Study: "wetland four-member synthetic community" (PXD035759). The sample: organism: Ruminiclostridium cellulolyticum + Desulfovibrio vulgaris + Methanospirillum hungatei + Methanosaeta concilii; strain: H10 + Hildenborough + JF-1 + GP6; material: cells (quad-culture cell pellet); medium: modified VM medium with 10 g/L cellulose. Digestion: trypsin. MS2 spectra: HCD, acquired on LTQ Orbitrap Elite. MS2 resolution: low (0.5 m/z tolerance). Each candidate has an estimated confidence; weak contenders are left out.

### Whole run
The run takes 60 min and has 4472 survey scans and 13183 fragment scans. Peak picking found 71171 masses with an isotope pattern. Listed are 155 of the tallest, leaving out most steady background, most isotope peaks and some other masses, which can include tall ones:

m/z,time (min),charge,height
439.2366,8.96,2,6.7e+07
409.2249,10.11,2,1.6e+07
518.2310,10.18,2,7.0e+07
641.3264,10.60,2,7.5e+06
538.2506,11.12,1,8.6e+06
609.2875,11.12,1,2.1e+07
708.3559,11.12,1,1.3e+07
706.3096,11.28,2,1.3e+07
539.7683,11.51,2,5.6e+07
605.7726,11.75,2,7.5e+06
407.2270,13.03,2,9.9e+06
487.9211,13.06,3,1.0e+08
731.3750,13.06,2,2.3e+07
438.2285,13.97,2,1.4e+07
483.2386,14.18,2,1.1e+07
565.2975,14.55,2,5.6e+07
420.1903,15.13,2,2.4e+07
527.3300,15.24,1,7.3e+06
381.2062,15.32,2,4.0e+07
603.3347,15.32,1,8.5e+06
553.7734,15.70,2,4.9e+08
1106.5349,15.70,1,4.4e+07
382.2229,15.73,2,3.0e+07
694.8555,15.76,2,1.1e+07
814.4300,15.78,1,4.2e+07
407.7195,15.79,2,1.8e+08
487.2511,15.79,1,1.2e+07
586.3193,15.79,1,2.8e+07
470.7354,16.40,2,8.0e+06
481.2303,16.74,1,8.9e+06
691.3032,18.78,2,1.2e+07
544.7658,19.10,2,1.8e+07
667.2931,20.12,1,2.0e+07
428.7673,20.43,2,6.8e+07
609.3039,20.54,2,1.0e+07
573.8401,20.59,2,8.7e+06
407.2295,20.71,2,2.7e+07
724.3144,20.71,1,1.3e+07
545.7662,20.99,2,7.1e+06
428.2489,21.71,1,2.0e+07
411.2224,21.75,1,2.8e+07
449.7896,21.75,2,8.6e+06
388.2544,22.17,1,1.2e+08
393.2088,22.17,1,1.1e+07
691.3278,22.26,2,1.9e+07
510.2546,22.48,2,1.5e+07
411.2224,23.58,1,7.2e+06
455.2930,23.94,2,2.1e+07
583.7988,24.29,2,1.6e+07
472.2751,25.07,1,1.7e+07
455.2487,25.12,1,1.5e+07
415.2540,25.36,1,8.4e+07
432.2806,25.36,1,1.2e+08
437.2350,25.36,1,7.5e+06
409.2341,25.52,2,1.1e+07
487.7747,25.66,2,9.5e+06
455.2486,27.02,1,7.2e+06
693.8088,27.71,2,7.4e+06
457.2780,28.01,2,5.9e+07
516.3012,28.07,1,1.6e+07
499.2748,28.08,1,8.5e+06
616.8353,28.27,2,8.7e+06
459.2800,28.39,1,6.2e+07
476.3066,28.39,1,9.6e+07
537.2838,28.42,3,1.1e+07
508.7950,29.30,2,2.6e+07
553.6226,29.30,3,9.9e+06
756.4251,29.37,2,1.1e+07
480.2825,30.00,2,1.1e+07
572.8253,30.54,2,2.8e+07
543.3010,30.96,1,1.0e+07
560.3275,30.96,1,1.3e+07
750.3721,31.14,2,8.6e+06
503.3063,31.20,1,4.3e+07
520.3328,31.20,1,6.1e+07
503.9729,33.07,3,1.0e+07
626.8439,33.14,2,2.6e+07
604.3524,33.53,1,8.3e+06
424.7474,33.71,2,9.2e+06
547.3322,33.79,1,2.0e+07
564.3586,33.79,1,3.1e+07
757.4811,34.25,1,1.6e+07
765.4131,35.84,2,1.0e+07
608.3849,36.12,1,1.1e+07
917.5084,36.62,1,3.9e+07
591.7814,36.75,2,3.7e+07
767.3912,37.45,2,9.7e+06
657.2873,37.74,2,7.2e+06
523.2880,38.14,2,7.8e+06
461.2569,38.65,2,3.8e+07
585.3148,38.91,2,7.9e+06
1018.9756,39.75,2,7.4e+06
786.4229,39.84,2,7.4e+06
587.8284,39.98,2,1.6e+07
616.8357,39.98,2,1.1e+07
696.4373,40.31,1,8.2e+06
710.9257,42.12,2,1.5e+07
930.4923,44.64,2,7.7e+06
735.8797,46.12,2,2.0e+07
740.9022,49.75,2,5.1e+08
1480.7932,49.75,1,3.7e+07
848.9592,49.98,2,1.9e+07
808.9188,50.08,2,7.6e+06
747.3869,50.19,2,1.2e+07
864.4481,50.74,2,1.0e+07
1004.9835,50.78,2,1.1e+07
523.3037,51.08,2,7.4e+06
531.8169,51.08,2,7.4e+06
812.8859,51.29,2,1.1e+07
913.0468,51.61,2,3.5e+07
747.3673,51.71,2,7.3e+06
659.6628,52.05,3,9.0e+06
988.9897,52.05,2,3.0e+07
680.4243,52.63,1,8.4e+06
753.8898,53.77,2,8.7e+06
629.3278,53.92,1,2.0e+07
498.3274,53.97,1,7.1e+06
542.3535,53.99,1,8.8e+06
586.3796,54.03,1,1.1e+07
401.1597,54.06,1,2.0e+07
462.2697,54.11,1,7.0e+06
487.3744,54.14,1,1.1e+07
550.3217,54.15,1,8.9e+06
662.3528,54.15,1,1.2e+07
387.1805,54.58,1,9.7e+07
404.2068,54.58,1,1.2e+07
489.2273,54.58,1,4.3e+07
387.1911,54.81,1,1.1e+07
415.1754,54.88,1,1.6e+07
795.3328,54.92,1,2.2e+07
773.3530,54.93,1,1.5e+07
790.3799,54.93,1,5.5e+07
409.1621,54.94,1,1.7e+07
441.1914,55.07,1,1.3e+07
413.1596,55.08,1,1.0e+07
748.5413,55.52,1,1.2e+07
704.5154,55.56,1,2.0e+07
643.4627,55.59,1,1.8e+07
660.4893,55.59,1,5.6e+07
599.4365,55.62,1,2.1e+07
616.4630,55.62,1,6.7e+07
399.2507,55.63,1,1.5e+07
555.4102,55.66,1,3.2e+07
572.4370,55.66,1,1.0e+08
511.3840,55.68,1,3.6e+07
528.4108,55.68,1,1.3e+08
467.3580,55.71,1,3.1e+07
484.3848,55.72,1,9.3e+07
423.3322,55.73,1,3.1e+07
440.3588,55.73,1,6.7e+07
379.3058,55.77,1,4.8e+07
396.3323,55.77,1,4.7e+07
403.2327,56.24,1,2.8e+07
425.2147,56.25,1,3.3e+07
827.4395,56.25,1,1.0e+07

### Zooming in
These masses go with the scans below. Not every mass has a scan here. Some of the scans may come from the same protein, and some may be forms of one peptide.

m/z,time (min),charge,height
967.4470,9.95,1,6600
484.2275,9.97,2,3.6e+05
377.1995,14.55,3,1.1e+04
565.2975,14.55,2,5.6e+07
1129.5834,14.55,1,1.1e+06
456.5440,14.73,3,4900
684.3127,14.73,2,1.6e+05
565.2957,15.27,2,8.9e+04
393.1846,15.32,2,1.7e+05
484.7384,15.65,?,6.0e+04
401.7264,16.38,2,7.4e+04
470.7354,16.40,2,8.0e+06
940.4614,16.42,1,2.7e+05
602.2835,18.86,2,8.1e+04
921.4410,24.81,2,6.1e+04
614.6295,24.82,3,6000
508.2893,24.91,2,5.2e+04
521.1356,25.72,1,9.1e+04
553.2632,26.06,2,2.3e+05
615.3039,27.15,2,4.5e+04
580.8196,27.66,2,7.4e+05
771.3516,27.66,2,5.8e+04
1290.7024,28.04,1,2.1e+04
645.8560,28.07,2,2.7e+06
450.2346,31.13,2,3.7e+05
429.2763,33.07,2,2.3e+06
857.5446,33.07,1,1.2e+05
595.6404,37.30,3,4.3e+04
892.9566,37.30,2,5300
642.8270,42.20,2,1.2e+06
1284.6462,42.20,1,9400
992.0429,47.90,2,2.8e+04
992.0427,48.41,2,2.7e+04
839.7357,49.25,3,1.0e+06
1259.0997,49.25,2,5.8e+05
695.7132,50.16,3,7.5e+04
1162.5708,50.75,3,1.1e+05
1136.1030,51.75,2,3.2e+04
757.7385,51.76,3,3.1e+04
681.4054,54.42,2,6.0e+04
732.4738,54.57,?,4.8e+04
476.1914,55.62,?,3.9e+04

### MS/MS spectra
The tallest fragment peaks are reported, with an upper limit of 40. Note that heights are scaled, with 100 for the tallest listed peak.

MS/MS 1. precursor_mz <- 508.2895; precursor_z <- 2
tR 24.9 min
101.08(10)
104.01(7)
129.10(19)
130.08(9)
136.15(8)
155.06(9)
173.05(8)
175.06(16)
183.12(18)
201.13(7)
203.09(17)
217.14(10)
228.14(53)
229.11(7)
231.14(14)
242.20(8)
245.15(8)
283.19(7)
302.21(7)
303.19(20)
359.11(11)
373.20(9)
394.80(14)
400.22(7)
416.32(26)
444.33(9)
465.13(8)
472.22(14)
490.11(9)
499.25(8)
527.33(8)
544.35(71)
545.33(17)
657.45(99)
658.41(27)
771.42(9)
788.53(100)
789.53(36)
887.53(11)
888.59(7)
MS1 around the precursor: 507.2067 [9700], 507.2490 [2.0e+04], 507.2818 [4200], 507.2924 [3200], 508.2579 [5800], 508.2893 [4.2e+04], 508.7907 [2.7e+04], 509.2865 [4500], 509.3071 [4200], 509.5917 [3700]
Assignments: 175.06: y1 | 303.19: y2 | 416.32: y3 | 544.35: y4 | 657.45: y5 | 788.53: y6 | 394.80: y6 2+ | 887.53: y7 | 129.10: b2 | 228.14: b3 | 359.11: b4 | 472.22: b5 | 527.33: y4-NH3 | 771.42: y6-NH3 | 101.08: a2 | 444.33: y7 2+ or a5 | 499.25: parent-H2O 2+ | 104.01: imm M | 545.33: y4 isotope | 658.41: y5 isotope | 789.53: y6 isotope | 888.59: y7 isotope
Peptide call: GAVMLQIQR (near certain, 99%)

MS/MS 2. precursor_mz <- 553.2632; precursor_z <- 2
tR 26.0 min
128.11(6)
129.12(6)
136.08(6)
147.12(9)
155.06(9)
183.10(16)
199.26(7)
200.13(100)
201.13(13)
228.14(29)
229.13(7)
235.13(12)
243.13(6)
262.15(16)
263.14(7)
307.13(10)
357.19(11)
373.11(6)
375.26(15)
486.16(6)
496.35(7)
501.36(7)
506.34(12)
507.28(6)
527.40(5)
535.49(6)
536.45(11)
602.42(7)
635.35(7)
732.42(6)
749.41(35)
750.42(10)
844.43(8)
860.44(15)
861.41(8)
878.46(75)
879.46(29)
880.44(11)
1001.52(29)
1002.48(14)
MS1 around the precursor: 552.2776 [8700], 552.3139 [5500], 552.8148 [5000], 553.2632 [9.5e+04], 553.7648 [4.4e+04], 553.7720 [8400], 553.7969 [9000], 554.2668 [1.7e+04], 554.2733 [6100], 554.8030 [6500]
Assignments: 147.12: y1 | 262.15: y2 | 375.26: y3 | 506.34: y4 | 635.35: y5 | 749.41: y6 | 878.46: y7 | 496.35: y8 2+ | 228.14: b2 | 357.19: b3 | 844.43: b7 | 129.12: y1-H2O | 732.42: y6-NH3 | 860.44: y7-H2O | 200.13: a2 | 750.42: y6 isotope | 879.46: y7 isotope
Peptide call: NLENEMLDK (near certain, 99%)

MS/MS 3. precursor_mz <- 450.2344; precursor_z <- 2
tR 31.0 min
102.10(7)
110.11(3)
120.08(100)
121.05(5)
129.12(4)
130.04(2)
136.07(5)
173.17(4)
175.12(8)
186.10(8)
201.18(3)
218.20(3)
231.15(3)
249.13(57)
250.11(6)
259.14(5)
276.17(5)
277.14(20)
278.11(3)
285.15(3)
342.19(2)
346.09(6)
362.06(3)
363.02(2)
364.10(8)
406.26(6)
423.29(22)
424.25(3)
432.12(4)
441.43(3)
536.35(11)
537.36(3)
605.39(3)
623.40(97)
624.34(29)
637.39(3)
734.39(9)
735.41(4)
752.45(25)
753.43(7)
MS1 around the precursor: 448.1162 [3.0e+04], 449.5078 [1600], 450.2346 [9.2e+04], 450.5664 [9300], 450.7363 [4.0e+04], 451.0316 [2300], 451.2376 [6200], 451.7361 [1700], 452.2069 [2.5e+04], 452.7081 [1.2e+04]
Assignments: 175.12: y1 | 276.17: y2 | 423.29: y3 | 536.35: y4 | 623.40: y5 | 752.45: y6 | 277.14: b2 | 364.10: b3 | 624.34: b5 | 406.26: y3-NH3 | 605.39: y5-H2O | 734.39: y6-H2O | 346.09: b3-H2O | 249.13: a2 | 441.43: parent-H2O 2+ | 424.25: y3 isotope | 537.36: y4 isotope | 753.43: y6 isotope
Peptide call: FESIFTR (near certain, 99%)

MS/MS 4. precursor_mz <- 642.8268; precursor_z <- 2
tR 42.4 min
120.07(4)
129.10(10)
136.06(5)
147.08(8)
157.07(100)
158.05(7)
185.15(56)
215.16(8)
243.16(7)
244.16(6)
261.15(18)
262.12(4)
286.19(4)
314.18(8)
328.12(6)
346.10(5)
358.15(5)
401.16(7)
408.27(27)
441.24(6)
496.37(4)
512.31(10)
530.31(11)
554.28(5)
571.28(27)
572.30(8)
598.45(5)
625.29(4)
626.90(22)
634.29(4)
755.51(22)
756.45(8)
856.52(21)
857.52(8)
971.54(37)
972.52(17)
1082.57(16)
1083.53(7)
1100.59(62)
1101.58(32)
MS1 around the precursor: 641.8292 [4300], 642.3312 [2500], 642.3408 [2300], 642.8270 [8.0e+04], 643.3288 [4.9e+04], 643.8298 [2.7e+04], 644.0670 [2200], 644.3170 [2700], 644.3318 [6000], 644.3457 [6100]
Assignments: 147.08: y1 | 261.15: y2 | 408.27: y3 | 571.28: y4 | 755.51: y6 | 856.52: y7 | 971.54: y8 | 1100.59: y9 | 185.15: b2 | 314.18: b3 | 530.31: b5 | 129.10: y1-H2O | 243.16: y2-H2O | 554.28: y4-NH3 | 1082.57: y9-H2O | 598.45: y10-H2O 2+ | 512.31: b5-H2O | 157.07: a2 | 286.19: a3 | 401.16: a4 | 120.07: imm F | 136.06: imm Y | 572.30: y4 isotope | 756.45: y6 isotope | 857.52: y7 isotope | 972.52: y8 isotope | 1101.58: y9 isotope
Peptide call: ALEDTLAYFNK (near certain, 99%)

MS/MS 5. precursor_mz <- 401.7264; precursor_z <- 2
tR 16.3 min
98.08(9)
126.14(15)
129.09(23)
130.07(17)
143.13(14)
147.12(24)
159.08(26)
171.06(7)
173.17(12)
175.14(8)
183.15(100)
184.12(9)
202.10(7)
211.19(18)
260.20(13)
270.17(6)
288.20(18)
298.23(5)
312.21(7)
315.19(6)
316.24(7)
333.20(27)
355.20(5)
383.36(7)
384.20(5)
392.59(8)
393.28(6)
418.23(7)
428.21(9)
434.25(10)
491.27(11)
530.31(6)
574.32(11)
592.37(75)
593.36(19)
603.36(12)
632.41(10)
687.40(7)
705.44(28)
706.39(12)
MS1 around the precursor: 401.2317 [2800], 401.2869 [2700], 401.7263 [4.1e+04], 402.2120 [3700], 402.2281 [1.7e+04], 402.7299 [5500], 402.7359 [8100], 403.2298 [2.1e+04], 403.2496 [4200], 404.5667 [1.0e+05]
Assignments: nothing assigned
Peptide call: none found

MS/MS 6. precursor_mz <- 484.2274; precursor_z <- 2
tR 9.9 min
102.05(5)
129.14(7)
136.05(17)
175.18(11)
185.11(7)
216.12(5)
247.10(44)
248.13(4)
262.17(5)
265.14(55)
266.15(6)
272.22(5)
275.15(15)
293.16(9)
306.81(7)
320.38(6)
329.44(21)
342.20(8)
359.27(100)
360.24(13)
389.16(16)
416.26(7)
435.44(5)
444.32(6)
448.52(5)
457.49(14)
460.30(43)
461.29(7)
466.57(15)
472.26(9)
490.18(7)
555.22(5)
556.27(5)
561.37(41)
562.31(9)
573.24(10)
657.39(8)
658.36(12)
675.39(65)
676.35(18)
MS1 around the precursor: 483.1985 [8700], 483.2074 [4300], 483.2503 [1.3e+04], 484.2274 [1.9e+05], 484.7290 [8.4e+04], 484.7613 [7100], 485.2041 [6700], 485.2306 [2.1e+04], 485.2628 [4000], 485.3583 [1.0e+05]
Assignments: 175.18: y1 | 262.17: y2 | 359.27: y3 | 460.30: y4 | 561.37: y5 | 675.39: y6 | 293.16: b2 | 342.20: y3-NH3 | 272.22: y5-H2O 2+ | 657.39: y6-H2O | 658.36: y6-NH3 | 329.44: y6-H2O 2+ | 275.15: b2-H2O | 389.16: b3-H2O | 490.18: b4-H2O | 102.05: a1 | 265.14: a2 | 136.05: imm Y | 360.24: y3 isotope | 461.29: y4 isotope | 562.31: y5 isotope | 676.35: y6 isotope
Peptide call: EYNTTPSR (near certain, 99%)

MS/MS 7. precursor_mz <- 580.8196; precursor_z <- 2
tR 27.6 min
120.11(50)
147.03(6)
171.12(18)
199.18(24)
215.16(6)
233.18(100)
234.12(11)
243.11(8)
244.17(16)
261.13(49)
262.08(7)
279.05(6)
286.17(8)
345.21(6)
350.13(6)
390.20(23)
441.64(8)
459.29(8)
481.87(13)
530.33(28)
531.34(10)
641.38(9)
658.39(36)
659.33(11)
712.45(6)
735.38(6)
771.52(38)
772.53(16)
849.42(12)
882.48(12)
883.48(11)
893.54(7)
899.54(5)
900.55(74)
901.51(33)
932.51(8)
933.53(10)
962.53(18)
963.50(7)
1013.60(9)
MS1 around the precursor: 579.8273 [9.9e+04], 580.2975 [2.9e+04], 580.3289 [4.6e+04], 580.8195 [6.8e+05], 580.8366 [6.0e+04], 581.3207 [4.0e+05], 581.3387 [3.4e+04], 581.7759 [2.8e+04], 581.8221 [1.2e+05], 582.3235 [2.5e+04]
Assignments: 147.03: y1 | 261.13: y2 | 390.20: y3 | 171.12: b2 | 286.17: b3 | 530.33: b5 | 658.39: b6 | 771.52: b7 | 900.55: b8 | 243.11: y2-H2O | 244.17: y2-NH3 | 641.38: b6-NH3 | 882.48: b8-H2O | 531.34: b5 isotope | 659.33: b6 isotope | 772.53: b7 isotope | 901.51: b8 isotope
Peptide call: IGDLMKLENK (very likely, 85%)

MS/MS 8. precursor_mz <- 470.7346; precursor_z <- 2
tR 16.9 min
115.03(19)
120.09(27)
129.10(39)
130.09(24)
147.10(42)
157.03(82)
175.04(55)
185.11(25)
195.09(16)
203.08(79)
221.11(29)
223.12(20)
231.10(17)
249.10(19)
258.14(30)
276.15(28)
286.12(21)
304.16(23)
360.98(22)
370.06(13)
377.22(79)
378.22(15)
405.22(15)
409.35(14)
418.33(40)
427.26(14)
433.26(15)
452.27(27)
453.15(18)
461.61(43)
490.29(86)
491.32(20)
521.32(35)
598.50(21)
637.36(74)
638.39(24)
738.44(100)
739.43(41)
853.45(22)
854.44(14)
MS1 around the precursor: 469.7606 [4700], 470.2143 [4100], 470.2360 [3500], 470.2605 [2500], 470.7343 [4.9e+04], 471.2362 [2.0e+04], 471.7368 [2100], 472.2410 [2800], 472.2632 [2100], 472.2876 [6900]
Assignments: 147.10: y1 | 377.22: y3 | 490.29: y4 | 637.36: y5 | 738.44: y6 | 853.45: y7 | 427.26: y7 2+ | 203.08: b2 | 304.16: b3 | 129.10: y1-H2O | 258.14: y2-H2O | 185.11: b2-H2O | 286.12: b3-H2O | 433.26: b4-H2O | 175.04: a2 | 276.15: y2 or a3 | 461.61: parent-H2O 2+ | 120.09: imm F | 378.22: y3 isotope | 491.32: y4 isotope | 638.39: y5 isotope | 739.43: y6 isotope | 854.44: y7 isotope
Peptide call: SDTFITEK (near certain, 99%)

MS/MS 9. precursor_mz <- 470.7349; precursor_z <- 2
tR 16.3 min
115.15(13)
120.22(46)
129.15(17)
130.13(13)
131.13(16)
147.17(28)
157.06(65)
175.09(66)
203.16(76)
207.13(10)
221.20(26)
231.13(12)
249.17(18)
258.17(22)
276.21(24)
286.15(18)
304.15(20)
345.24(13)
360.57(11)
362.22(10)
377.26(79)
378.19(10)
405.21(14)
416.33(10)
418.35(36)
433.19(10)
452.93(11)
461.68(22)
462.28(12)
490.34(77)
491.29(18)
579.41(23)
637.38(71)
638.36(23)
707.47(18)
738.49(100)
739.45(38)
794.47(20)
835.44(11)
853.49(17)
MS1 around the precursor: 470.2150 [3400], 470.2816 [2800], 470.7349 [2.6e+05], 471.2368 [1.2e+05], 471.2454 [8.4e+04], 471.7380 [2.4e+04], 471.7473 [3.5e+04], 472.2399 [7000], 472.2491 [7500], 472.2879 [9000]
The same precursor as scan 8. Shared peaks include scan 8's b2, b3, y1, y3, y4, y5, y6 and y7.
Assignments: 147.17: y1 | 377.26: y3 | 490.34: y4 | 637.38: y5 | 738.49: y6 | 853.49: y7 | 203.16: b2 | 304.15: b3 | 794.47: b7 | 129.15: y1-H2O | 258.17: y2-H2O | 835.44: y7-H2O | 286.15: b3-H2O | 433.19: b4-H2O | 175.09: a2 | 276.21: y2 or a3 | 461.68: parent-H2O 2+ | 120.22: imm F | 378.19: y3 isotope | 491.29: y4 isotope | 638.36: y5 isotope | 739.45: y6 isotope
Peptide call: SDTFITEK (near certain, 99%)

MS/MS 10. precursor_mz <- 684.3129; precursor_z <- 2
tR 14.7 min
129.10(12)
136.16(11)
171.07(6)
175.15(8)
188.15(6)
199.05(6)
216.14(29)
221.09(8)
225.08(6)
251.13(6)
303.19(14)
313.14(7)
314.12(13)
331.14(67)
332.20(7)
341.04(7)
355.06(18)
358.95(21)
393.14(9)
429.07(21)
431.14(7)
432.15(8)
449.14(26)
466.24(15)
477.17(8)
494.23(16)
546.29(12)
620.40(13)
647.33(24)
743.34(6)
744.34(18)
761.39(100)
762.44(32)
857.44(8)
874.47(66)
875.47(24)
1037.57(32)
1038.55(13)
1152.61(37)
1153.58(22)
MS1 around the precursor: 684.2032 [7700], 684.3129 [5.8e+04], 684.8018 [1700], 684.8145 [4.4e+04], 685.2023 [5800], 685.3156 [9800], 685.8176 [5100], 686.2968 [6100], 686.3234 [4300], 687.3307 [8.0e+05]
Assignments: 175.15: y1 | 432.15: y3 | 546.29: y4 | 647.33: y5 | 761.39: y6 | 874.47: y7 | 1037.57: y8 | 1152.61: y9 | 216.14: b2 | 331.14: b3 | 494.23: b4 | 743.34: y6-H2O | 744.34: y6-NH3 | 857.44: y7-NH3 | 199.05: b2-NH3 | 313.14: b3-H2O | 314.12: b3-NH3 | 477.17: b4-NH3 | 188.15: a2 | 466.24: a4 | 303.19: y2 or a3 | 136.16: imm Y | 762.44: y6 isotope | 875.47: y7 isotope | 1038.55: y8 isotope | 1153.58: y9 isotope
Peptide call: TNDYINTNEQR (near certain, 99%)

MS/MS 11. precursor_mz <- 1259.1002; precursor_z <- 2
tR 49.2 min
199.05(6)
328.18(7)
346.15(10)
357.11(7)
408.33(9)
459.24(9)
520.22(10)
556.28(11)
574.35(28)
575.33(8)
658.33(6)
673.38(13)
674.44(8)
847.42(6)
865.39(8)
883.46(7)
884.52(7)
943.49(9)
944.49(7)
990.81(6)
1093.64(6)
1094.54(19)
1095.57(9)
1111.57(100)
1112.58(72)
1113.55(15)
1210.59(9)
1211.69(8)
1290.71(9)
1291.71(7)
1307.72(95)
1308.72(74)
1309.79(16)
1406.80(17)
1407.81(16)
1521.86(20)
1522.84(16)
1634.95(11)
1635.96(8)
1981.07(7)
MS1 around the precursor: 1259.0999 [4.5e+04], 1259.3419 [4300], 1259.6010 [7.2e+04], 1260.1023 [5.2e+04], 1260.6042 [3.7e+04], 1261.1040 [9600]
Assignments: 408.33: y3 | 658.33: y5 | 943.49: y8 | 1307.72: y12 | 1521.86: y14 | 1634.95: y15 | 990.81: y18 2+ | 883.46: b8 | 1290.71: y12-NH3 | 520.22: b5-H2O | 865.39: b8-H2O | 1094.54: y10-NH3 or b10-NH3 | 1111.57: y10 or b10 | 1210.59: y11 or b11 | 1406.80: y13 or b13 | 1291.71: y12-NH3 isotope | 1308.72: y12 isotope | 1522.84: y14 isotope | 1635.96: y15 isotope
Peptide call: YTGSEPTFIDVPVPAGNNSYNFK (very likely, 90%)

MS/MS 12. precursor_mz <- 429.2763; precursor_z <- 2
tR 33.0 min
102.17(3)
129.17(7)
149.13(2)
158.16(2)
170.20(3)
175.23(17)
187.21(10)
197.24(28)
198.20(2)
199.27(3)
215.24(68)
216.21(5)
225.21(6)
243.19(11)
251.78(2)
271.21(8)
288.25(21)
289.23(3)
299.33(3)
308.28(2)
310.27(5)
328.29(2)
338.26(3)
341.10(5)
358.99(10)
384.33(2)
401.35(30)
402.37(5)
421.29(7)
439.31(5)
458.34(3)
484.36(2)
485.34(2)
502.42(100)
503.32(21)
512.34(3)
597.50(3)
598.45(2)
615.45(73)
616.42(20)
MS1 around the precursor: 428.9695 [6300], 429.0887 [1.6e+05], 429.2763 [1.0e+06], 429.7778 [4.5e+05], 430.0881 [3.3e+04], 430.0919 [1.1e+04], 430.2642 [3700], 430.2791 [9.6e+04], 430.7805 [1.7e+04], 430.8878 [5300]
Assignments: 175.23: y1 | 288.25: y2 | 401.35: y3 | 502.42: y4 | 615.45: y5 | 243.19: b2 | 158.16: y1-NH3 | 271.21: y2-NH3 | 384.33: y3-NH3 | 484.36: y4-H2O | 485.34: y4-NH3 | 597.50: y5-H2O | 225.21: b2-H2O | 338.26: b3-H2O | 439.31: b4-H2O | 102.17: a1 | 215.24: a2 | 328.29: a3 | 402.37: y3 isotope | 503.32: y4 isotope | 616.42: y5 isotope
Peptide call: EIITILR (very likely, 95%)

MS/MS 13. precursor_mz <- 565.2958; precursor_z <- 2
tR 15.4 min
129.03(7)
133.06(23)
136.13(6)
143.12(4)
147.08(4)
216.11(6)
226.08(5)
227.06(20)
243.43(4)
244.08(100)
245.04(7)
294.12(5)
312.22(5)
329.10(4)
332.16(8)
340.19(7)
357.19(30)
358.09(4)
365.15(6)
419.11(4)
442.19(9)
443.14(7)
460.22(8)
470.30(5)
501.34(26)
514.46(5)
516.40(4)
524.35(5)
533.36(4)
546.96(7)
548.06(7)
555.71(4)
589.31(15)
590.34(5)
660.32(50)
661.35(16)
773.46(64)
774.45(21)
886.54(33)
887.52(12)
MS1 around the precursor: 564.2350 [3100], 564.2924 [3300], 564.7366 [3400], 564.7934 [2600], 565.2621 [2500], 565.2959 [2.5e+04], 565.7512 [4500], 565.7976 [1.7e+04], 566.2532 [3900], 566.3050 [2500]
Assignments: 147.08: y1 | 332.16: y3 | 460.22: y4 | 589.31: y5 | 660.32: y6 | 773.46: y7 | 886.54: y8 | 244.08: b2 | 357.19: b3 | 470.30: b4 | 129.03: y1-H2O | 226.08: b2-H2O | 227.06: b2-NH3 | 340.19: b3-NH3 | 524.35: b5-NH3 | 216.11: a2 | 329.10: a3 | 442.19: a4 or y4-H2O | 358.09: b3 isotope | 590.34: y5 isotope | 661.35: y6 isotope | 774.45: y7 isotope | 887.52: y8 isotope
Peptide call: DQILAEQNAK (near certain, 99%)

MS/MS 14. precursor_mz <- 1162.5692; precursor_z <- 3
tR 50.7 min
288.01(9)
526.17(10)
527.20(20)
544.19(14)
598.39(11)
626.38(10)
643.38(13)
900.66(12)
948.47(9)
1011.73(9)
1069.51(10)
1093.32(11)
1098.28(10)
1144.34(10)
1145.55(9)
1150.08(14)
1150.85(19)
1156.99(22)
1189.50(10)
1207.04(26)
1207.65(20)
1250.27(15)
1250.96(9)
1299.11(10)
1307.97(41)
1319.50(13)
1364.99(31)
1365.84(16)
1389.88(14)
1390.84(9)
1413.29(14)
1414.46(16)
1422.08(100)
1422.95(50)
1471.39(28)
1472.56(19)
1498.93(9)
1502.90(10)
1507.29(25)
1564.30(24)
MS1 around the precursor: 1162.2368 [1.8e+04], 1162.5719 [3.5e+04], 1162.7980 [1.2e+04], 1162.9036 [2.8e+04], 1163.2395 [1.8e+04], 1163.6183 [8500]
Assignments: 900.66: y8 | 1189.50: y11 | 1389.88: y13 | 1502.90: y14 | 1011.73: y18 2+ | 1093.32: y19 2+ | 1150.08: y20 2+ | 1207.04: y21 2+ | 1250.27: y22 2+ | 1307.97: y23 2+ | 1364.99: y24 2+ | 1422.08: y25 2+ | 948.47: y25 3+ | 1471.39: y26 2+ | 288.01: b3 | 544.19: b6 | 643.38: b7 | 526.17: b6-H2O | 527.20: b6-NH3 | 626.38: b7-NH3 | 1390.84: y13 isotope
Peptide call: SAEANAVNNN[+0.9840]SLNYENLYIAEAFATQGPTLKR picked at isotope +1 (toss-up, 40%); alternatively SAEANAVNN[+0.9840]NSLNYENLYIAEAFATQGPTLKR picked at isotope +1 (long shot, 15%); alternatively SAEANAVNNNSLN[+0.9840]YENLYIAEAFATQGPTLKR picked at isotope +1 (long shot, 10%); alternatively SAEANAVNNNSLNYEN[+0.9840]LYIAEAFATQGPTLKR picked at isotope +1 (long shot, 10%)

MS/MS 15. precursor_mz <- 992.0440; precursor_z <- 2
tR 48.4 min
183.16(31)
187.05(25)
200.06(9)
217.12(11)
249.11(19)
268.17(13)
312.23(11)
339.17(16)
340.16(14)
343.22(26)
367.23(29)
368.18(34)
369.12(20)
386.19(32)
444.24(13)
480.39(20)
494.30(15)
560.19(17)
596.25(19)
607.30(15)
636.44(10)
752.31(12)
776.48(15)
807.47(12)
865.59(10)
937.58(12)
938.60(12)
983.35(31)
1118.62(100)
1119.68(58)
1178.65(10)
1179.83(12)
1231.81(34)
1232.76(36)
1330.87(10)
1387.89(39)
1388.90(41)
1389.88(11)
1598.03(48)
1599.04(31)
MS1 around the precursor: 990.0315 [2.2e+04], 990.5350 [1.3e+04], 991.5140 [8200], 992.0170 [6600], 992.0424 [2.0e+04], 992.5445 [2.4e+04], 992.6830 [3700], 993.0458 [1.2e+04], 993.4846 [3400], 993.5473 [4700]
Assignments: 343.22: y3 | 444.24: y4 | 607.30: y5 | 807.47: y7 | 1118.62: y10 | 560.19: y10 2+ | 1231.81: y11 | 1330.87: y12 | 1387.89: y13 | 1598.03: y15 | 200.06: b2 | 386.19: b4 | 596.25: b6 | 752.31: b8 | 865.59: b9 | 183.16: b2-NH3 | 368.18: b4-H2O | 636.44: b7-NH3 | 983.35: parent-H2O 2+ | 1119.68: y10 isotope | 1388.90: y13 isotope | 1599.04: y15 isotope
Peptide call: QAGQ[+0.9840]PIGVIPVDSIYTPVK (toss-up, 45%); alternatively Q[+0.9840]AGQPIGVIPVDSIYTPVK (toss-up, 45%)
Positional isomers that this scan does not fully resolve.

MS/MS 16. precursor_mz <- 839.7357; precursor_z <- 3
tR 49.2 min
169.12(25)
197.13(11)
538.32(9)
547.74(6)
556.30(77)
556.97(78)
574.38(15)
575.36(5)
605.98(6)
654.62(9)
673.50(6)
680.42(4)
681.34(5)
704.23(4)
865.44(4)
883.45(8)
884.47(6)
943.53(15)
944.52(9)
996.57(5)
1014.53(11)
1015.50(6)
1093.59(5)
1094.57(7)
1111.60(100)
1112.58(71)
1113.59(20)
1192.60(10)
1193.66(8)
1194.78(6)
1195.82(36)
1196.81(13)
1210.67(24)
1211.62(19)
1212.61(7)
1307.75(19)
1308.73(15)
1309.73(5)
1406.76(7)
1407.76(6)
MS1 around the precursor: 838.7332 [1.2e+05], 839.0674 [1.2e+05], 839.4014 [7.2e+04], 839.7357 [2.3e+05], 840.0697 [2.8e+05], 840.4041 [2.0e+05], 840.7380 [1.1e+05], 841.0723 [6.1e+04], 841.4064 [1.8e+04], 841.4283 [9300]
Assignments: 943.53: y8 | 1014.53: y9 | 538.32: b5 | 883.45: b8 | 865.44: b8-H2O | 1192.60: b11-H2O | 556.30: y10 2+ or b10 2+ | 654.62: y12 2+ or b12 2+ | 1111.60: y10 or b10 | 1210.67: y11 or b11 | 1307.75: y12 or b12 | 884.47: b8 isotope | 944.52: y8 isotope | 1015.50: y9 isotope
Peptide call: YTGSEPTFIDVPVPAGNNSYNFK (very likely, 90%)

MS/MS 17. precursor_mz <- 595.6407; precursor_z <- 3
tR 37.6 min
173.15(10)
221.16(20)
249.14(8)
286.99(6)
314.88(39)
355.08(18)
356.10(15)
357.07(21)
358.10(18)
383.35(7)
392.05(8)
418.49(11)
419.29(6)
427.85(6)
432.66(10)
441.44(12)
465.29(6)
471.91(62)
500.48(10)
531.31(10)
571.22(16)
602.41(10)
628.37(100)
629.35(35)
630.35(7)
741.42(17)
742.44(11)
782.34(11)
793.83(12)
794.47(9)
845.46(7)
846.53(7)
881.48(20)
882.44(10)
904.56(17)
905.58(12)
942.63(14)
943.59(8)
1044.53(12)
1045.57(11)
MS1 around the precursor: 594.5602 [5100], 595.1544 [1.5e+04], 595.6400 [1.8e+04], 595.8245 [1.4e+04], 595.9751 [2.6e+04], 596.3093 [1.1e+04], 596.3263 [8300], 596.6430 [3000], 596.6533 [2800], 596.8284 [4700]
Assignments: 531.31: y4 | 628.37: y5 | 314.88: y5 2+ | 741.42: y6 | 904.56: y7 | 221.16: b2 | 571.22: b5 | 782.34: b7 | 392.05: b7 2+ | 881.48: b8 | 441.44: b8 2+ | 1044.53: b9 | 629.35: y5 isotope | 882.44: b8 isotope | 905.58: y7 isotope
Peptide call: GYVHNPNVYLPLNER (near certain, 99%)

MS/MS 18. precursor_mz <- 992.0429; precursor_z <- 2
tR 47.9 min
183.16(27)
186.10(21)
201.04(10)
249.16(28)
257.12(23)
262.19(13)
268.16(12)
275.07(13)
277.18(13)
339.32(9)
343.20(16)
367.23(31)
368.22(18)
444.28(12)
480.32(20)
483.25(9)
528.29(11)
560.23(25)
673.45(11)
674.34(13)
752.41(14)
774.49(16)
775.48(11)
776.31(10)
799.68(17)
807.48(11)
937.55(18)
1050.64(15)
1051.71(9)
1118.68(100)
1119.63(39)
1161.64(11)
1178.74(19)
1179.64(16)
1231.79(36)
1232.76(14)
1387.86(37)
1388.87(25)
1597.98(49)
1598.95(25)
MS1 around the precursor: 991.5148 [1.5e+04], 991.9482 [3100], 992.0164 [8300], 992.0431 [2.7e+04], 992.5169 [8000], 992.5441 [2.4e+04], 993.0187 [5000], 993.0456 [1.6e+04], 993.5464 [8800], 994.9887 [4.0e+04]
Assignments: 343.20: y3 | 444.28: y4 | 807.48: y7 | 1118.68: y10 | 1231.79: y11 | 1387.86: y13 | 1597.98: y15 | 799.68: y15 2+ | 201.04: b2 | 483.25: b5 | 752.41: b8 | 183.16: b2-H2O | 1119.63: y10 isotope | 1232.76: y11 isotope | 1388.87: y13 isotope | 1598.95: y15 isotope
Peptide call: Q[+0.9840]AGQPIGVIPVDSIYTPVK (very likely, 95%)

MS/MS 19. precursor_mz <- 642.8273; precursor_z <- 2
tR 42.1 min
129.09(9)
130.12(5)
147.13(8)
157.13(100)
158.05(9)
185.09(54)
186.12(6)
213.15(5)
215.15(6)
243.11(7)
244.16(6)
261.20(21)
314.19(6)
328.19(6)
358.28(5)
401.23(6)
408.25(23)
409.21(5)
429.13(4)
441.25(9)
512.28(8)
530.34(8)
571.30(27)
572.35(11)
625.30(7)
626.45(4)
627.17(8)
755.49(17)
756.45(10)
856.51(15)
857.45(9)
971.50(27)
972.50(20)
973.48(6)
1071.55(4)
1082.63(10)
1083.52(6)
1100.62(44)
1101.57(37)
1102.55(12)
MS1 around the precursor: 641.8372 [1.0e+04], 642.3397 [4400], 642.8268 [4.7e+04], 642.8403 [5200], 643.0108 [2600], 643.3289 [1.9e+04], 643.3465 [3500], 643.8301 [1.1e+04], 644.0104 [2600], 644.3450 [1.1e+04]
Same precursor as scan 4 and at about the same time. Recurring here: scan 4's y1, y2, y3, y4, y6, y7, y8 and y9.
Assignments: 147.13: y1 | 261.20: y2 | 408.25: y3 | 571.30: y4 | 755.49: y6 | 856.51: y7 | 971.50: y8 | 1100.62: y9 | 185.09: b2 | 314.19: b3 | 429.13: b4 | 530.34: b5 | 129.09: y1-H2O | 243.11: y2-H2O | 1082.63: y9-H2O | 512.28: b5-H2O | 157.13: a2 | 401.23: a4 | 409.21: y3 isotope | 572.35: y4 isotope | 756.45: y6 isotope | 857.45: y7 isotope | 972.50: y8 isotope | 1101.57: y9 isotope
Peptide call: ALEDTLAYFNK (near certain, 99%)

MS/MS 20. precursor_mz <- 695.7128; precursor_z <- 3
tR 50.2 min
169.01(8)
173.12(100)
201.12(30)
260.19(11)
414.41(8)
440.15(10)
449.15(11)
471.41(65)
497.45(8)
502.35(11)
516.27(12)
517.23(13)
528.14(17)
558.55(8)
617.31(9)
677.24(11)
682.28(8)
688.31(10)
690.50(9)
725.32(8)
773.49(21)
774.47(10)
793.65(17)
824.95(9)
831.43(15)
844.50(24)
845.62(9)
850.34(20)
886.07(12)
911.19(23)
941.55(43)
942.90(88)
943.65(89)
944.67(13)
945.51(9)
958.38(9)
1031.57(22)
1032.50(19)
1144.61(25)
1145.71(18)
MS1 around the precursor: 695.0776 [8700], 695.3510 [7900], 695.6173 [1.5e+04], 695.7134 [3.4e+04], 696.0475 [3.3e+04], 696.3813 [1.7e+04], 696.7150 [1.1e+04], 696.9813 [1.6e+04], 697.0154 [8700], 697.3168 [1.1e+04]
Assignments: 260.19: y2 | 502.35: y4 | 617.31: y5 | 773.49: y7 | 844.50: y8 | 941.55: y9 | 471.41: y9 2+ | 528.14: y10 2+ | 793.65: y14 2+ | 850.34: y15 2+ | 942.90: y17 2+ | 201.12: b2 | 1031.57: b9 | 516.27: b9 2+ | 1144.61: b10 | 173.12: a2 | 774.47: y7 isotope | 845.62: y8 isotope | 1145.71: b10 isotope
Peptide call: TVDALM[+15.9949]RLDLPAGVDIEIK (near certain, 99%)

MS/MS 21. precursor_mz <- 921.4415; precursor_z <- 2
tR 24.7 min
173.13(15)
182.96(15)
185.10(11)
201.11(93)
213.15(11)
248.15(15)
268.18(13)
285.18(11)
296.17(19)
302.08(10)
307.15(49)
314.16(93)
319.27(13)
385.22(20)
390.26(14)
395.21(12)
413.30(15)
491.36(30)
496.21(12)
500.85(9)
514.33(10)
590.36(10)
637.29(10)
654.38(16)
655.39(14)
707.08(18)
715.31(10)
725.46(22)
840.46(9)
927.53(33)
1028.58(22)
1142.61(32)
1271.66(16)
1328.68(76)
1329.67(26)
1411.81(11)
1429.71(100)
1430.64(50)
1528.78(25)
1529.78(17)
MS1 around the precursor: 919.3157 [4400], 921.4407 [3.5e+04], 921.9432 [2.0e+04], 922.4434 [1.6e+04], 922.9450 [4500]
Assignments: 248.15: y2 | 319.27: y3 | 390.26: y4 | 491.36: y5 | 654.38: y6 | 725.46: y7 | 840.46: y8 | 927.53: y9 | 1028.58: y10 | 1142.61: y11 | 1271.66: y12 | 1328.68: y13 | 1429.71: y14 | 715.31: y14 2+ | 1528.78: y15 | 201.11: b2 | 314.16: b3 | 413.30: b4 | 514.33: b5 | 296.17: b3-H2O | 395.21: b4-H2O | 496.21: b5-H2O | 173.13: a2 | 385.22: a4 | 1329.67: y13 isotope | 1430.64: y14 isotope | 1529.78: y15 isotope
Peptide call: EAIVTGENTSDAYTAATK (near certain, 99%)

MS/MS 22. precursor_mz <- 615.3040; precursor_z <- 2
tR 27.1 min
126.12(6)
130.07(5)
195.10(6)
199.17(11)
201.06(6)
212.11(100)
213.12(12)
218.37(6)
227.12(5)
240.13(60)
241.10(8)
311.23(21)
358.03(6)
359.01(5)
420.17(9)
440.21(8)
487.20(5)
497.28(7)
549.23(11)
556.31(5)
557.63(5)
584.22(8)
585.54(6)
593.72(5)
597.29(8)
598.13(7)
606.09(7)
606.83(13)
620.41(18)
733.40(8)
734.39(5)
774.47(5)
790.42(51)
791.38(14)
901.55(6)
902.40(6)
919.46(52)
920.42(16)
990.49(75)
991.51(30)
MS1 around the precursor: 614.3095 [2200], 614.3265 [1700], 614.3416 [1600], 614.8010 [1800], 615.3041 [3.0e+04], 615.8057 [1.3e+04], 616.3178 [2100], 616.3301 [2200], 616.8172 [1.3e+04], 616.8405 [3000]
Assignments: 790.42: y6 | 919.46: y7 | 990.49: y8 | 240.13: b3 | 311.23: b4 | 440.21: b5 | 130.07: y1-NH3 | 901.55: y7-H2O | 212.11: a3 | 791.38: y6 isotope | 920.42: y7 isotope | 991.51: y8 isotope
Peptide call: APAAEEKQEEK (long shot, 35%)

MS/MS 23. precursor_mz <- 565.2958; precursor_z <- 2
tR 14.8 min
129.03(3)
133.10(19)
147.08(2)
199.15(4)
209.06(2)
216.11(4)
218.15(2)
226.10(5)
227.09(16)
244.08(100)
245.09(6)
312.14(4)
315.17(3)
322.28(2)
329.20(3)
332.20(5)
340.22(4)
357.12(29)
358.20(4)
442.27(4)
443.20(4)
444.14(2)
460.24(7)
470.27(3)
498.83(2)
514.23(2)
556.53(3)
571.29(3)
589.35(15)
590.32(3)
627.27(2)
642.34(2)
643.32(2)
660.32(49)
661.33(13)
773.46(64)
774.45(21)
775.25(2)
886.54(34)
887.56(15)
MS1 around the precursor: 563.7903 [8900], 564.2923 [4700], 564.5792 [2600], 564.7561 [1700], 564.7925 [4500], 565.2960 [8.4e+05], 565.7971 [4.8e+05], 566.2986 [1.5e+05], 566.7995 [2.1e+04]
Same precursor as scan 13. The peaks in common include that scan's b4, y1, y3, y4, y5, y6, y7 and y8.
Assignments: 147.08: y1 | 218.15: y2 | 332.20: y3 | 460.24: y4 | 589.35: y5 | 660.32: y6 | 773.46: y7 | 886.54: y8 | 244.08: b2 | 357.12: b3 | 470.27: b4 | 129.03: y1-H2O | 315.17: y3-NH3 | 443.20: y4-NH3 | 571.29: y5-H2O | 226.10: b2-H2O | 227.09: b2-NH3 | 340.22: b3-NH3 | 216.11: a2 | 329.20: a3 | 358.20: b3 isotope | 590.32: y5 isotope | 661.33: y6 isotope | 774.45: y7 isotope | 887.56: y8 isotope
Peptide call: DQILAEQNAK (near certain, 99%)

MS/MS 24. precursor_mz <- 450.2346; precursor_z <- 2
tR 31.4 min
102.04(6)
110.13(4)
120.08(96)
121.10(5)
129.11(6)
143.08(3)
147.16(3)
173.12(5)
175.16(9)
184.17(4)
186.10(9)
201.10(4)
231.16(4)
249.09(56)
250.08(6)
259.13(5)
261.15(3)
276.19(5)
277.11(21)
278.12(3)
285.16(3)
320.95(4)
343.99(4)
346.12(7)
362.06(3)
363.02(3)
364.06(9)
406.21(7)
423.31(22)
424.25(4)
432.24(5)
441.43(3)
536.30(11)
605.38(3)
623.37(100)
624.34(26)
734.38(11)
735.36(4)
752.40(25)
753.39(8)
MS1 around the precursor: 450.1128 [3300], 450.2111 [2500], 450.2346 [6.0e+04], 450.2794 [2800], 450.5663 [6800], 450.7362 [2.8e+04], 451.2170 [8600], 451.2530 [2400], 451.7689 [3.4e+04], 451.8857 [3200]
Same precursor as scan 3 and at about the same time. The peaks in common include scan 3's b3, b5, y1, y2, y3, y4, y5 and y6.
Assignments: 175.16: y1 | 276.19: y2 | 423.31: y3 | 536.30: y4 | 623.37: y5 | 752.40: y6 | 277.11: b2 | 364.06: b3 | 624.34: b5 | 406.21: y3-NH3 | 605.38: y5-H2O | 734.38: y6-H2O | 346.12: b3-H2O | 249.09: a2 | 441.43: parent-H2O 2+ | 424.25: y3 isotope | 753.39: y6 isotope
Peptide call: FESIFTR (near certain, 99%)

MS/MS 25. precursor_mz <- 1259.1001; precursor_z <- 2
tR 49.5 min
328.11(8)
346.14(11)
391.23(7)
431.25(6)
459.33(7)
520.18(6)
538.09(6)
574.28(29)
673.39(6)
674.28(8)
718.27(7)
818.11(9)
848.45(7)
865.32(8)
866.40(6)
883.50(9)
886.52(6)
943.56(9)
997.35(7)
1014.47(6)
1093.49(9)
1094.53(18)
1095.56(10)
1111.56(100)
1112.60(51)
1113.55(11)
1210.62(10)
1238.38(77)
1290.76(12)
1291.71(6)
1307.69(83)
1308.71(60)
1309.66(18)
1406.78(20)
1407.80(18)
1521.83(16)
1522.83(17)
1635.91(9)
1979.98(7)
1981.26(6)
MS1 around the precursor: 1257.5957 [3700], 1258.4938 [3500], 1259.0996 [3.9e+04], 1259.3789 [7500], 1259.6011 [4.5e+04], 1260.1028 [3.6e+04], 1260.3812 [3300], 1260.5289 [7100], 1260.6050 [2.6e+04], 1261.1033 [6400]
The same precursor as scan 11 and at about the same time. Recurring here: scan 11's b8, y8, y12 and y14.
Assignments: 886.52: y7 | 943.56: y8 | 1014.47: y9 | 1307.69: y12 | 1521.83: y14 | 818.11: y15 2+ | 1979.98: y18 | 538.09: b5 | 883.50: b8 | 1290.76: y12-NH3 | 520.18: b5-H2O | 718.27: b7-H2O | 865.32: b8-H2O | 1093.49: b10-H2O or y10-H2O | 1094.53: y10-NH3 or b10-NH3 | 1111.56: y10 or b10 | 1210.62: y11 or b11 | 1406.78: y13 or b13 | 1291.71: y12-NH3 isotope | 1308.71: y12 isotope | 1522.83: y14 isotope
Peptide call: YTGSEPTFIDVPVPAGNNSYNFK (very likely, 90%)

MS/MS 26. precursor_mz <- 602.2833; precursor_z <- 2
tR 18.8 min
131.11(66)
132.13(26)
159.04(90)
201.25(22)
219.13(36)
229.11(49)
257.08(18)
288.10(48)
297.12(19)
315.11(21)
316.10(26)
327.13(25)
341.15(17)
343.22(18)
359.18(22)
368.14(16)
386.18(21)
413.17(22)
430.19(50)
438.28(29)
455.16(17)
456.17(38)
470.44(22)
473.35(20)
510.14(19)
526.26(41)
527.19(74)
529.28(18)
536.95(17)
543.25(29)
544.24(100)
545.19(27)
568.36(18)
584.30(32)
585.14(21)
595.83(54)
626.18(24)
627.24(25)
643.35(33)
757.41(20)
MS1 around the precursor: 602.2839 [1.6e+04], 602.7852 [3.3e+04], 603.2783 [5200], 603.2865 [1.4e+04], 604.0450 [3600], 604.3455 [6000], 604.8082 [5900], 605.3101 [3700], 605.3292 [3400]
Assignments: 132.13: y1 | 219.13: y2 | 159.04: b2 | 288.10: b3 | 359.18: b4 | 473.35: b5 | 544.24: b6 | 643.35: b7 | 757.41: b8 | 430.19: y4-NH3 | 543.25: y5-H2O | 341.15: b4-H2O | 455.16: b5-H2O | 456.17: b5-NH3 | 526.26: b6-H2O | 527.19: b6-NH3 | 131.11: a2 | 545.19: b6 isotope
Peptide call: SAEANAVNNNSL (near certain, 99%)

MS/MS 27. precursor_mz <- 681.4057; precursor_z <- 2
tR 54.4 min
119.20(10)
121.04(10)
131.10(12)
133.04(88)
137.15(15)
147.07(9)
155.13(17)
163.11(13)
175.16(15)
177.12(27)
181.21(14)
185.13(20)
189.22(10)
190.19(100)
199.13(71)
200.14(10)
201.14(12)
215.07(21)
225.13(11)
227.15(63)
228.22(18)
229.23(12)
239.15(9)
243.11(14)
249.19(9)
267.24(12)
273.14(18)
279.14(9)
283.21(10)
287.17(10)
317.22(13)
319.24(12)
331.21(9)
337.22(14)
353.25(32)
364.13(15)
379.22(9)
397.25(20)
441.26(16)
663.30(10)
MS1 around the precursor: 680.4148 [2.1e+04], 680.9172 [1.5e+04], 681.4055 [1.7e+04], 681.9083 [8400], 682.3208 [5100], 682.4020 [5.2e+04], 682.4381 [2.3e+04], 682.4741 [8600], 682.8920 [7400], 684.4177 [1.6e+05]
Assignments: nothing assigned
Peptide call: no peptide assigned

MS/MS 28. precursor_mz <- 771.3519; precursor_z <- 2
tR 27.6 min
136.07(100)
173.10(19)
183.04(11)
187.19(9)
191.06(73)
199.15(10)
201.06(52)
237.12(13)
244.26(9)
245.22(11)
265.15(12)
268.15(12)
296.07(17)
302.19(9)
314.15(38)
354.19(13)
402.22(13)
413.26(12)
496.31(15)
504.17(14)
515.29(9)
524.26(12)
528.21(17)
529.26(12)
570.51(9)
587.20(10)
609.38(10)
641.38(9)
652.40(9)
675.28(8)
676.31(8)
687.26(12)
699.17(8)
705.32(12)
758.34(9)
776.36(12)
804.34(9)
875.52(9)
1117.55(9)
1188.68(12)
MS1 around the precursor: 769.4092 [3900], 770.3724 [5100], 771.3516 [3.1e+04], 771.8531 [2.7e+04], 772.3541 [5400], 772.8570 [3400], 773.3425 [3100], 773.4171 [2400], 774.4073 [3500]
Compared with scan 21, the neutral mass is about 300.18 Da lighter. The peaks in common include scan 21's b2, b3 and b4. Shifted by that mass: scan 21's y5 to 191.06 (y2 here), y6 to 354.19 (y3 here).
Assignments: 191.06: y2 | 354.19: y3 | 201.06: b2 | 314.15: b3 | 413.26: b4 | 1117.55: b11 | 1188.68: b12 | 183.04: b2-H2O | 296.07: b3-H2O | 496.31: b5-H2O | 173.10: a2 or y2-H2O | 136.07: imm Y
Peptide call: EAIVTGENTSDAYTA (very likely, 90%)

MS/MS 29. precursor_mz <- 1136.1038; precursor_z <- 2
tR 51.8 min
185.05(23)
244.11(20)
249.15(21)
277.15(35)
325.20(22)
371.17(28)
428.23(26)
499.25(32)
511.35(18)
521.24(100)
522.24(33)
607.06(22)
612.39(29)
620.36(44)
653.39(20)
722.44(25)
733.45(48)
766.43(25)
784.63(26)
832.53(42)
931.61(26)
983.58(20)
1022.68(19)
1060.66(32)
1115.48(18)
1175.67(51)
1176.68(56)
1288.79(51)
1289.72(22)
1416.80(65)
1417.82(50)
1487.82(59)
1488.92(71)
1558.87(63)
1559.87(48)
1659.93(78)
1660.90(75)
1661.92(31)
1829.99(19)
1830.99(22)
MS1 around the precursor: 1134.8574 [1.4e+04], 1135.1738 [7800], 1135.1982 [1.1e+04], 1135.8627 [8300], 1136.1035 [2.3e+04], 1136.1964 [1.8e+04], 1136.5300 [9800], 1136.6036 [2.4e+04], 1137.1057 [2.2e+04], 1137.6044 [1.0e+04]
Assignments: 521.24: y5 | 620.36: y6 | 733.45: y7 | 832.53: y8 | 931.61: y9 | 1060.66: y10 | 1175.67: y11 | 1288.79: y12 | 1416.80: y13 | 1487.82: y14 | 1558.87: y15 | 1659.93: y16 | 1829.99: y18 | 185.05: b2 | 371.17: b4 | 499.25: b6 | 612.39: b7 | 784.63: b9 | 983.58: b11 | 766.43: b9-H2O | 522.24: y5 isotope | 1289.72: y12 isotope | 1417.82: y13 isotope | 1559.87: y15 isotope | 1660.90: y16 isotope | 1830.99: y18 isotope
Peptide call: ALADAGLTAAQIDEVVLVGGMTR (near certain, 99%)

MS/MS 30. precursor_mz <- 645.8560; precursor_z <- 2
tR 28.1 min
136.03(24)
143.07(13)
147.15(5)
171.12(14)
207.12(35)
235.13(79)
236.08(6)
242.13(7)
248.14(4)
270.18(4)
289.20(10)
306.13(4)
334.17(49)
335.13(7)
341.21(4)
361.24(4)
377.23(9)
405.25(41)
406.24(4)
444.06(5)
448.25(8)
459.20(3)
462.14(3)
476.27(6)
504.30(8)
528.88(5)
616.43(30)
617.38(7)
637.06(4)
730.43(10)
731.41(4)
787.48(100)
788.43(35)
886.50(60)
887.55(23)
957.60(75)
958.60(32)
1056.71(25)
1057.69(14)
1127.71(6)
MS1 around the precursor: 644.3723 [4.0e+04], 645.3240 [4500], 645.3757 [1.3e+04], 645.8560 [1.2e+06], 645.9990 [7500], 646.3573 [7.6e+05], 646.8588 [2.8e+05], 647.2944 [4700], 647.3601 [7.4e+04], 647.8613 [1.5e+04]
Assignments: 147.15: y1 | 248.14: y2 | 361.24: y3 | 448.25: y4 | 616.43: y6 | 730.43: y7 | 787.48: y8 | 886.50: y9 | 444.06: y9 2+ | 957.60: y10 | 1056.71: y11 | 528.88: y11 2+ | 235.13: b2 | 334.17: b3 | 405.25: b4 | 504.30: b5 | 207.12: a2 | 306.13: a3 | 377.23: a4 | 476.27: a5 | 637.06: parent-H2O 2+ | 406.24: b4 isotope | 617.38: y6 isotope | 731.41: y7 isotope | 788.43: y8 isotope | 887.55: y9 isotope | 958.60: y10 isotope | 1057.69: y11 isotope
Peptide call: YAVAVGNPASLTK (near certain, 99%)

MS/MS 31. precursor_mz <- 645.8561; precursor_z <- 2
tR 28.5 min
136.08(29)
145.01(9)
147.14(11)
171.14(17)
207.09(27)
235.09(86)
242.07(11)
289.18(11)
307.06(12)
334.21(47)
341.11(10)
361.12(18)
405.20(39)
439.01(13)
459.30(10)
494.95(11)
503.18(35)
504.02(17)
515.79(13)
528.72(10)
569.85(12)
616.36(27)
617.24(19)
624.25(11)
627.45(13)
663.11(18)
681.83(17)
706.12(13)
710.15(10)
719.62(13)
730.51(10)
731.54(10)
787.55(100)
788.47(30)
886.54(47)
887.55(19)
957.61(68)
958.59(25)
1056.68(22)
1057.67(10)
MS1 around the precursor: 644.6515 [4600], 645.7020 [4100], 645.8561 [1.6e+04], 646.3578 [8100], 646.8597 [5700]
Same precursor as scan 30 and at about the same time. Recurring here: that scan's y3, y6, y7, y8, y9, y10, y11 and y11 2+.
Assignments: 147.14: y1 | 361.12: y3 | 616.36: y6 | 730.51: y7 | 787.55: y8 | 886.54: y9 | 957.61: y10 | 1056.68: y11 | 528.72: y11 2+ | 235.09: b2 | 334.21: b3 | 405.20: b4 | 207.09: a2 | 788.47: y8 isotope | 887.55: y9 isotope | 958.59: y10 isotope | 1057.67: y11 isotope
Peptide call: YAVAVGNPASLTK (near certain, 99%)

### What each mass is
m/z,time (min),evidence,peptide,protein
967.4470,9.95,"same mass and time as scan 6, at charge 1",EYNTTPSR,Stage 0 sporulation protein A homolog (B8I399)
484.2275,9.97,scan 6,EYNTTPSR,Stage 0 sporulation protein A homolog (B8I399)
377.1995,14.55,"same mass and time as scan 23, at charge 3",DQILAEQNAK,rplV
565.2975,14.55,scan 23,DQILAEQNAK,rplV
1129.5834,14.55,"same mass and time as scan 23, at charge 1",DQILAEQNAK,rplV
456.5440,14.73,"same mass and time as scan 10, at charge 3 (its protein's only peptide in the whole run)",TNDYINTNEQR,pre-crRNA processing endonuclease (B8I205) (rests on one peptide)
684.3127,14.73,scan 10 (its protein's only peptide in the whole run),TNDYINTNEQR,pre-crRNA processing endonuclease (B8I205) (rests on one peptide)
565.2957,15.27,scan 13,DQILAEQNAK,rplV
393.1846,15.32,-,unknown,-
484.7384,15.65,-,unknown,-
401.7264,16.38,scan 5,unknown,-
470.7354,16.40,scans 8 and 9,SDTFITEK,Stage 0 sporulation protein A homolog (B8I399)
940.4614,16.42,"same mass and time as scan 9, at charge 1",SDTFITEK,Stage 0 sporulation protein A homolog (B8I399)
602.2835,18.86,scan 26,SAEANAVNNNSL,rplV
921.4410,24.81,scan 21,EAIVTGENTSDAYTAATK,rpsT
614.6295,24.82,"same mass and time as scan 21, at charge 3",EAIVTGENTSDAYTAATK,rpsT
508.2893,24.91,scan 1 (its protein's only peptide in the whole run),GAVMLQIQR,Probable periplasmic serine endoprotease DegP-like (Q72C16) (rests on one peptide)
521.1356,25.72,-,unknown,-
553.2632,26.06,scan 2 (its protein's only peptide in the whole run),NLENEMLDK,"Hydro-lyase, Fe-S type, tartrate/fumarate subfamily, alpha subunit (B8I5L6) (rests on one peptide)"
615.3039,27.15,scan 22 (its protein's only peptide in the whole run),APAAEEKQEEK (only a guess),"rplJ, if the peptide is right (rests on one peptide)"
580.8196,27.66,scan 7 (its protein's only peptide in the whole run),IGDLMKLENK,paaK (rests on one peptide)
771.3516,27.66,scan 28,EAIVTGENTSDAYTA,rpsT
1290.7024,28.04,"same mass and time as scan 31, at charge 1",YAVAVGNPASLTK,ErfK/YbiS/YcfS/YnhG family protein (B8I6S6)
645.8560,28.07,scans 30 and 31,YAVAVGNPASLTK,ErfK/YbiS/YcfS/YnhG family protein (B8I6S6)
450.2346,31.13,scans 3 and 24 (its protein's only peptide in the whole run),FESIFTR,DUF2225 domain-containing protein (B8I2P0) (rests on one peptide)
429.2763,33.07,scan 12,EIITILR,rpsJ
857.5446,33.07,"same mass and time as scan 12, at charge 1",EIITILR,rpsJ
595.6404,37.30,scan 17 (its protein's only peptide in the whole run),GYVHNPNVYLPLNER,hslO (rests on one peptide)
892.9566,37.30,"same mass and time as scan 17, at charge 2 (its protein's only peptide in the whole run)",GYVHNPNVYLPLNER,hslO (rests on one peptide)
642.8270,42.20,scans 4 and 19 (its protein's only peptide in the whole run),ALEDTLAYFNK,D-lyxose ketol-isomerase (B8I5P0) (rests on one peptide)
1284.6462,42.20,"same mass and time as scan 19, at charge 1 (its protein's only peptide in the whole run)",ALEDTLAYFNK,D-lyxose ketol-isomerase (B8I5P0) (rests on one peptide)
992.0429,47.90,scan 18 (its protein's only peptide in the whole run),Q[+0.9840]AGQPIGVIPVDSIYTPVK,rpoA (rests on one peptide)
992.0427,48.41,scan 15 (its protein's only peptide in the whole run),QAGQ[+0.9840]PIGVIPVDSIYTPVK (site uncertain),rpoA (rests on one peptide)
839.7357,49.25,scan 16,YTGSEPTFIDVPVPAGNNSYNFK,Uncharacterized protein (B8I286)
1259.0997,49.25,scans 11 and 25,YTGSEPTFIDVPVPAGNNSYNFK,Uncharacterized protein (B8I286)
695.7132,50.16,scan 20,TVDALM[+15.9949]RLDLPAGVDIEIK,rpsJ
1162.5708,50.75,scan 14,SAEANAVNNN[+0.9840]SLNYENLYIAEAFATQGPTLKR picked at isotope +1 (only a guess),"rplV, if the peptide is right"
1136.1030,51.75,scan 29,ALADAGLTAAQIDEVVLVGGMTR,dnaK
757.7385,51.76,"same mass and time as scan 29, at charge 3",ALADAGLTAAQIDEVVLVGGMTR,dnaK
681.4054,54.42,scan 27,unknown,-
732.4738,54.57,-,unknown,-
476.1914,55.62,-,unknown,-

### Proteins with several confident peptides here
- Scans 6, 8 and 9: 2 peptides of Stage 0 sporulation protein A homolog (Ccel_1894, B8I399). These scans cover residues 148-155 and 218-225 of its 281 residues.
- Scans 12 and 20: 2 peptides of Small ribosomal subunit protein uS10 (rpsJ, B8I7X8). These scans cover residues 48-54 and 84-102 of its 103 residues.
- Scans 13, 23 and 26: 2 peptides of Large ribosomal subunit protein uL22 (rplV, B8I7Y4). These scans cover residues 16-25 and 100-111 of its 158 residues. Scan 14 may belong here too.
- Scans 21 and 28: 2 peptides of Small ribosomal subunit protein bS20 (rpsT, B8I3I4). These scans cover residues 37-54 of its 85 residues.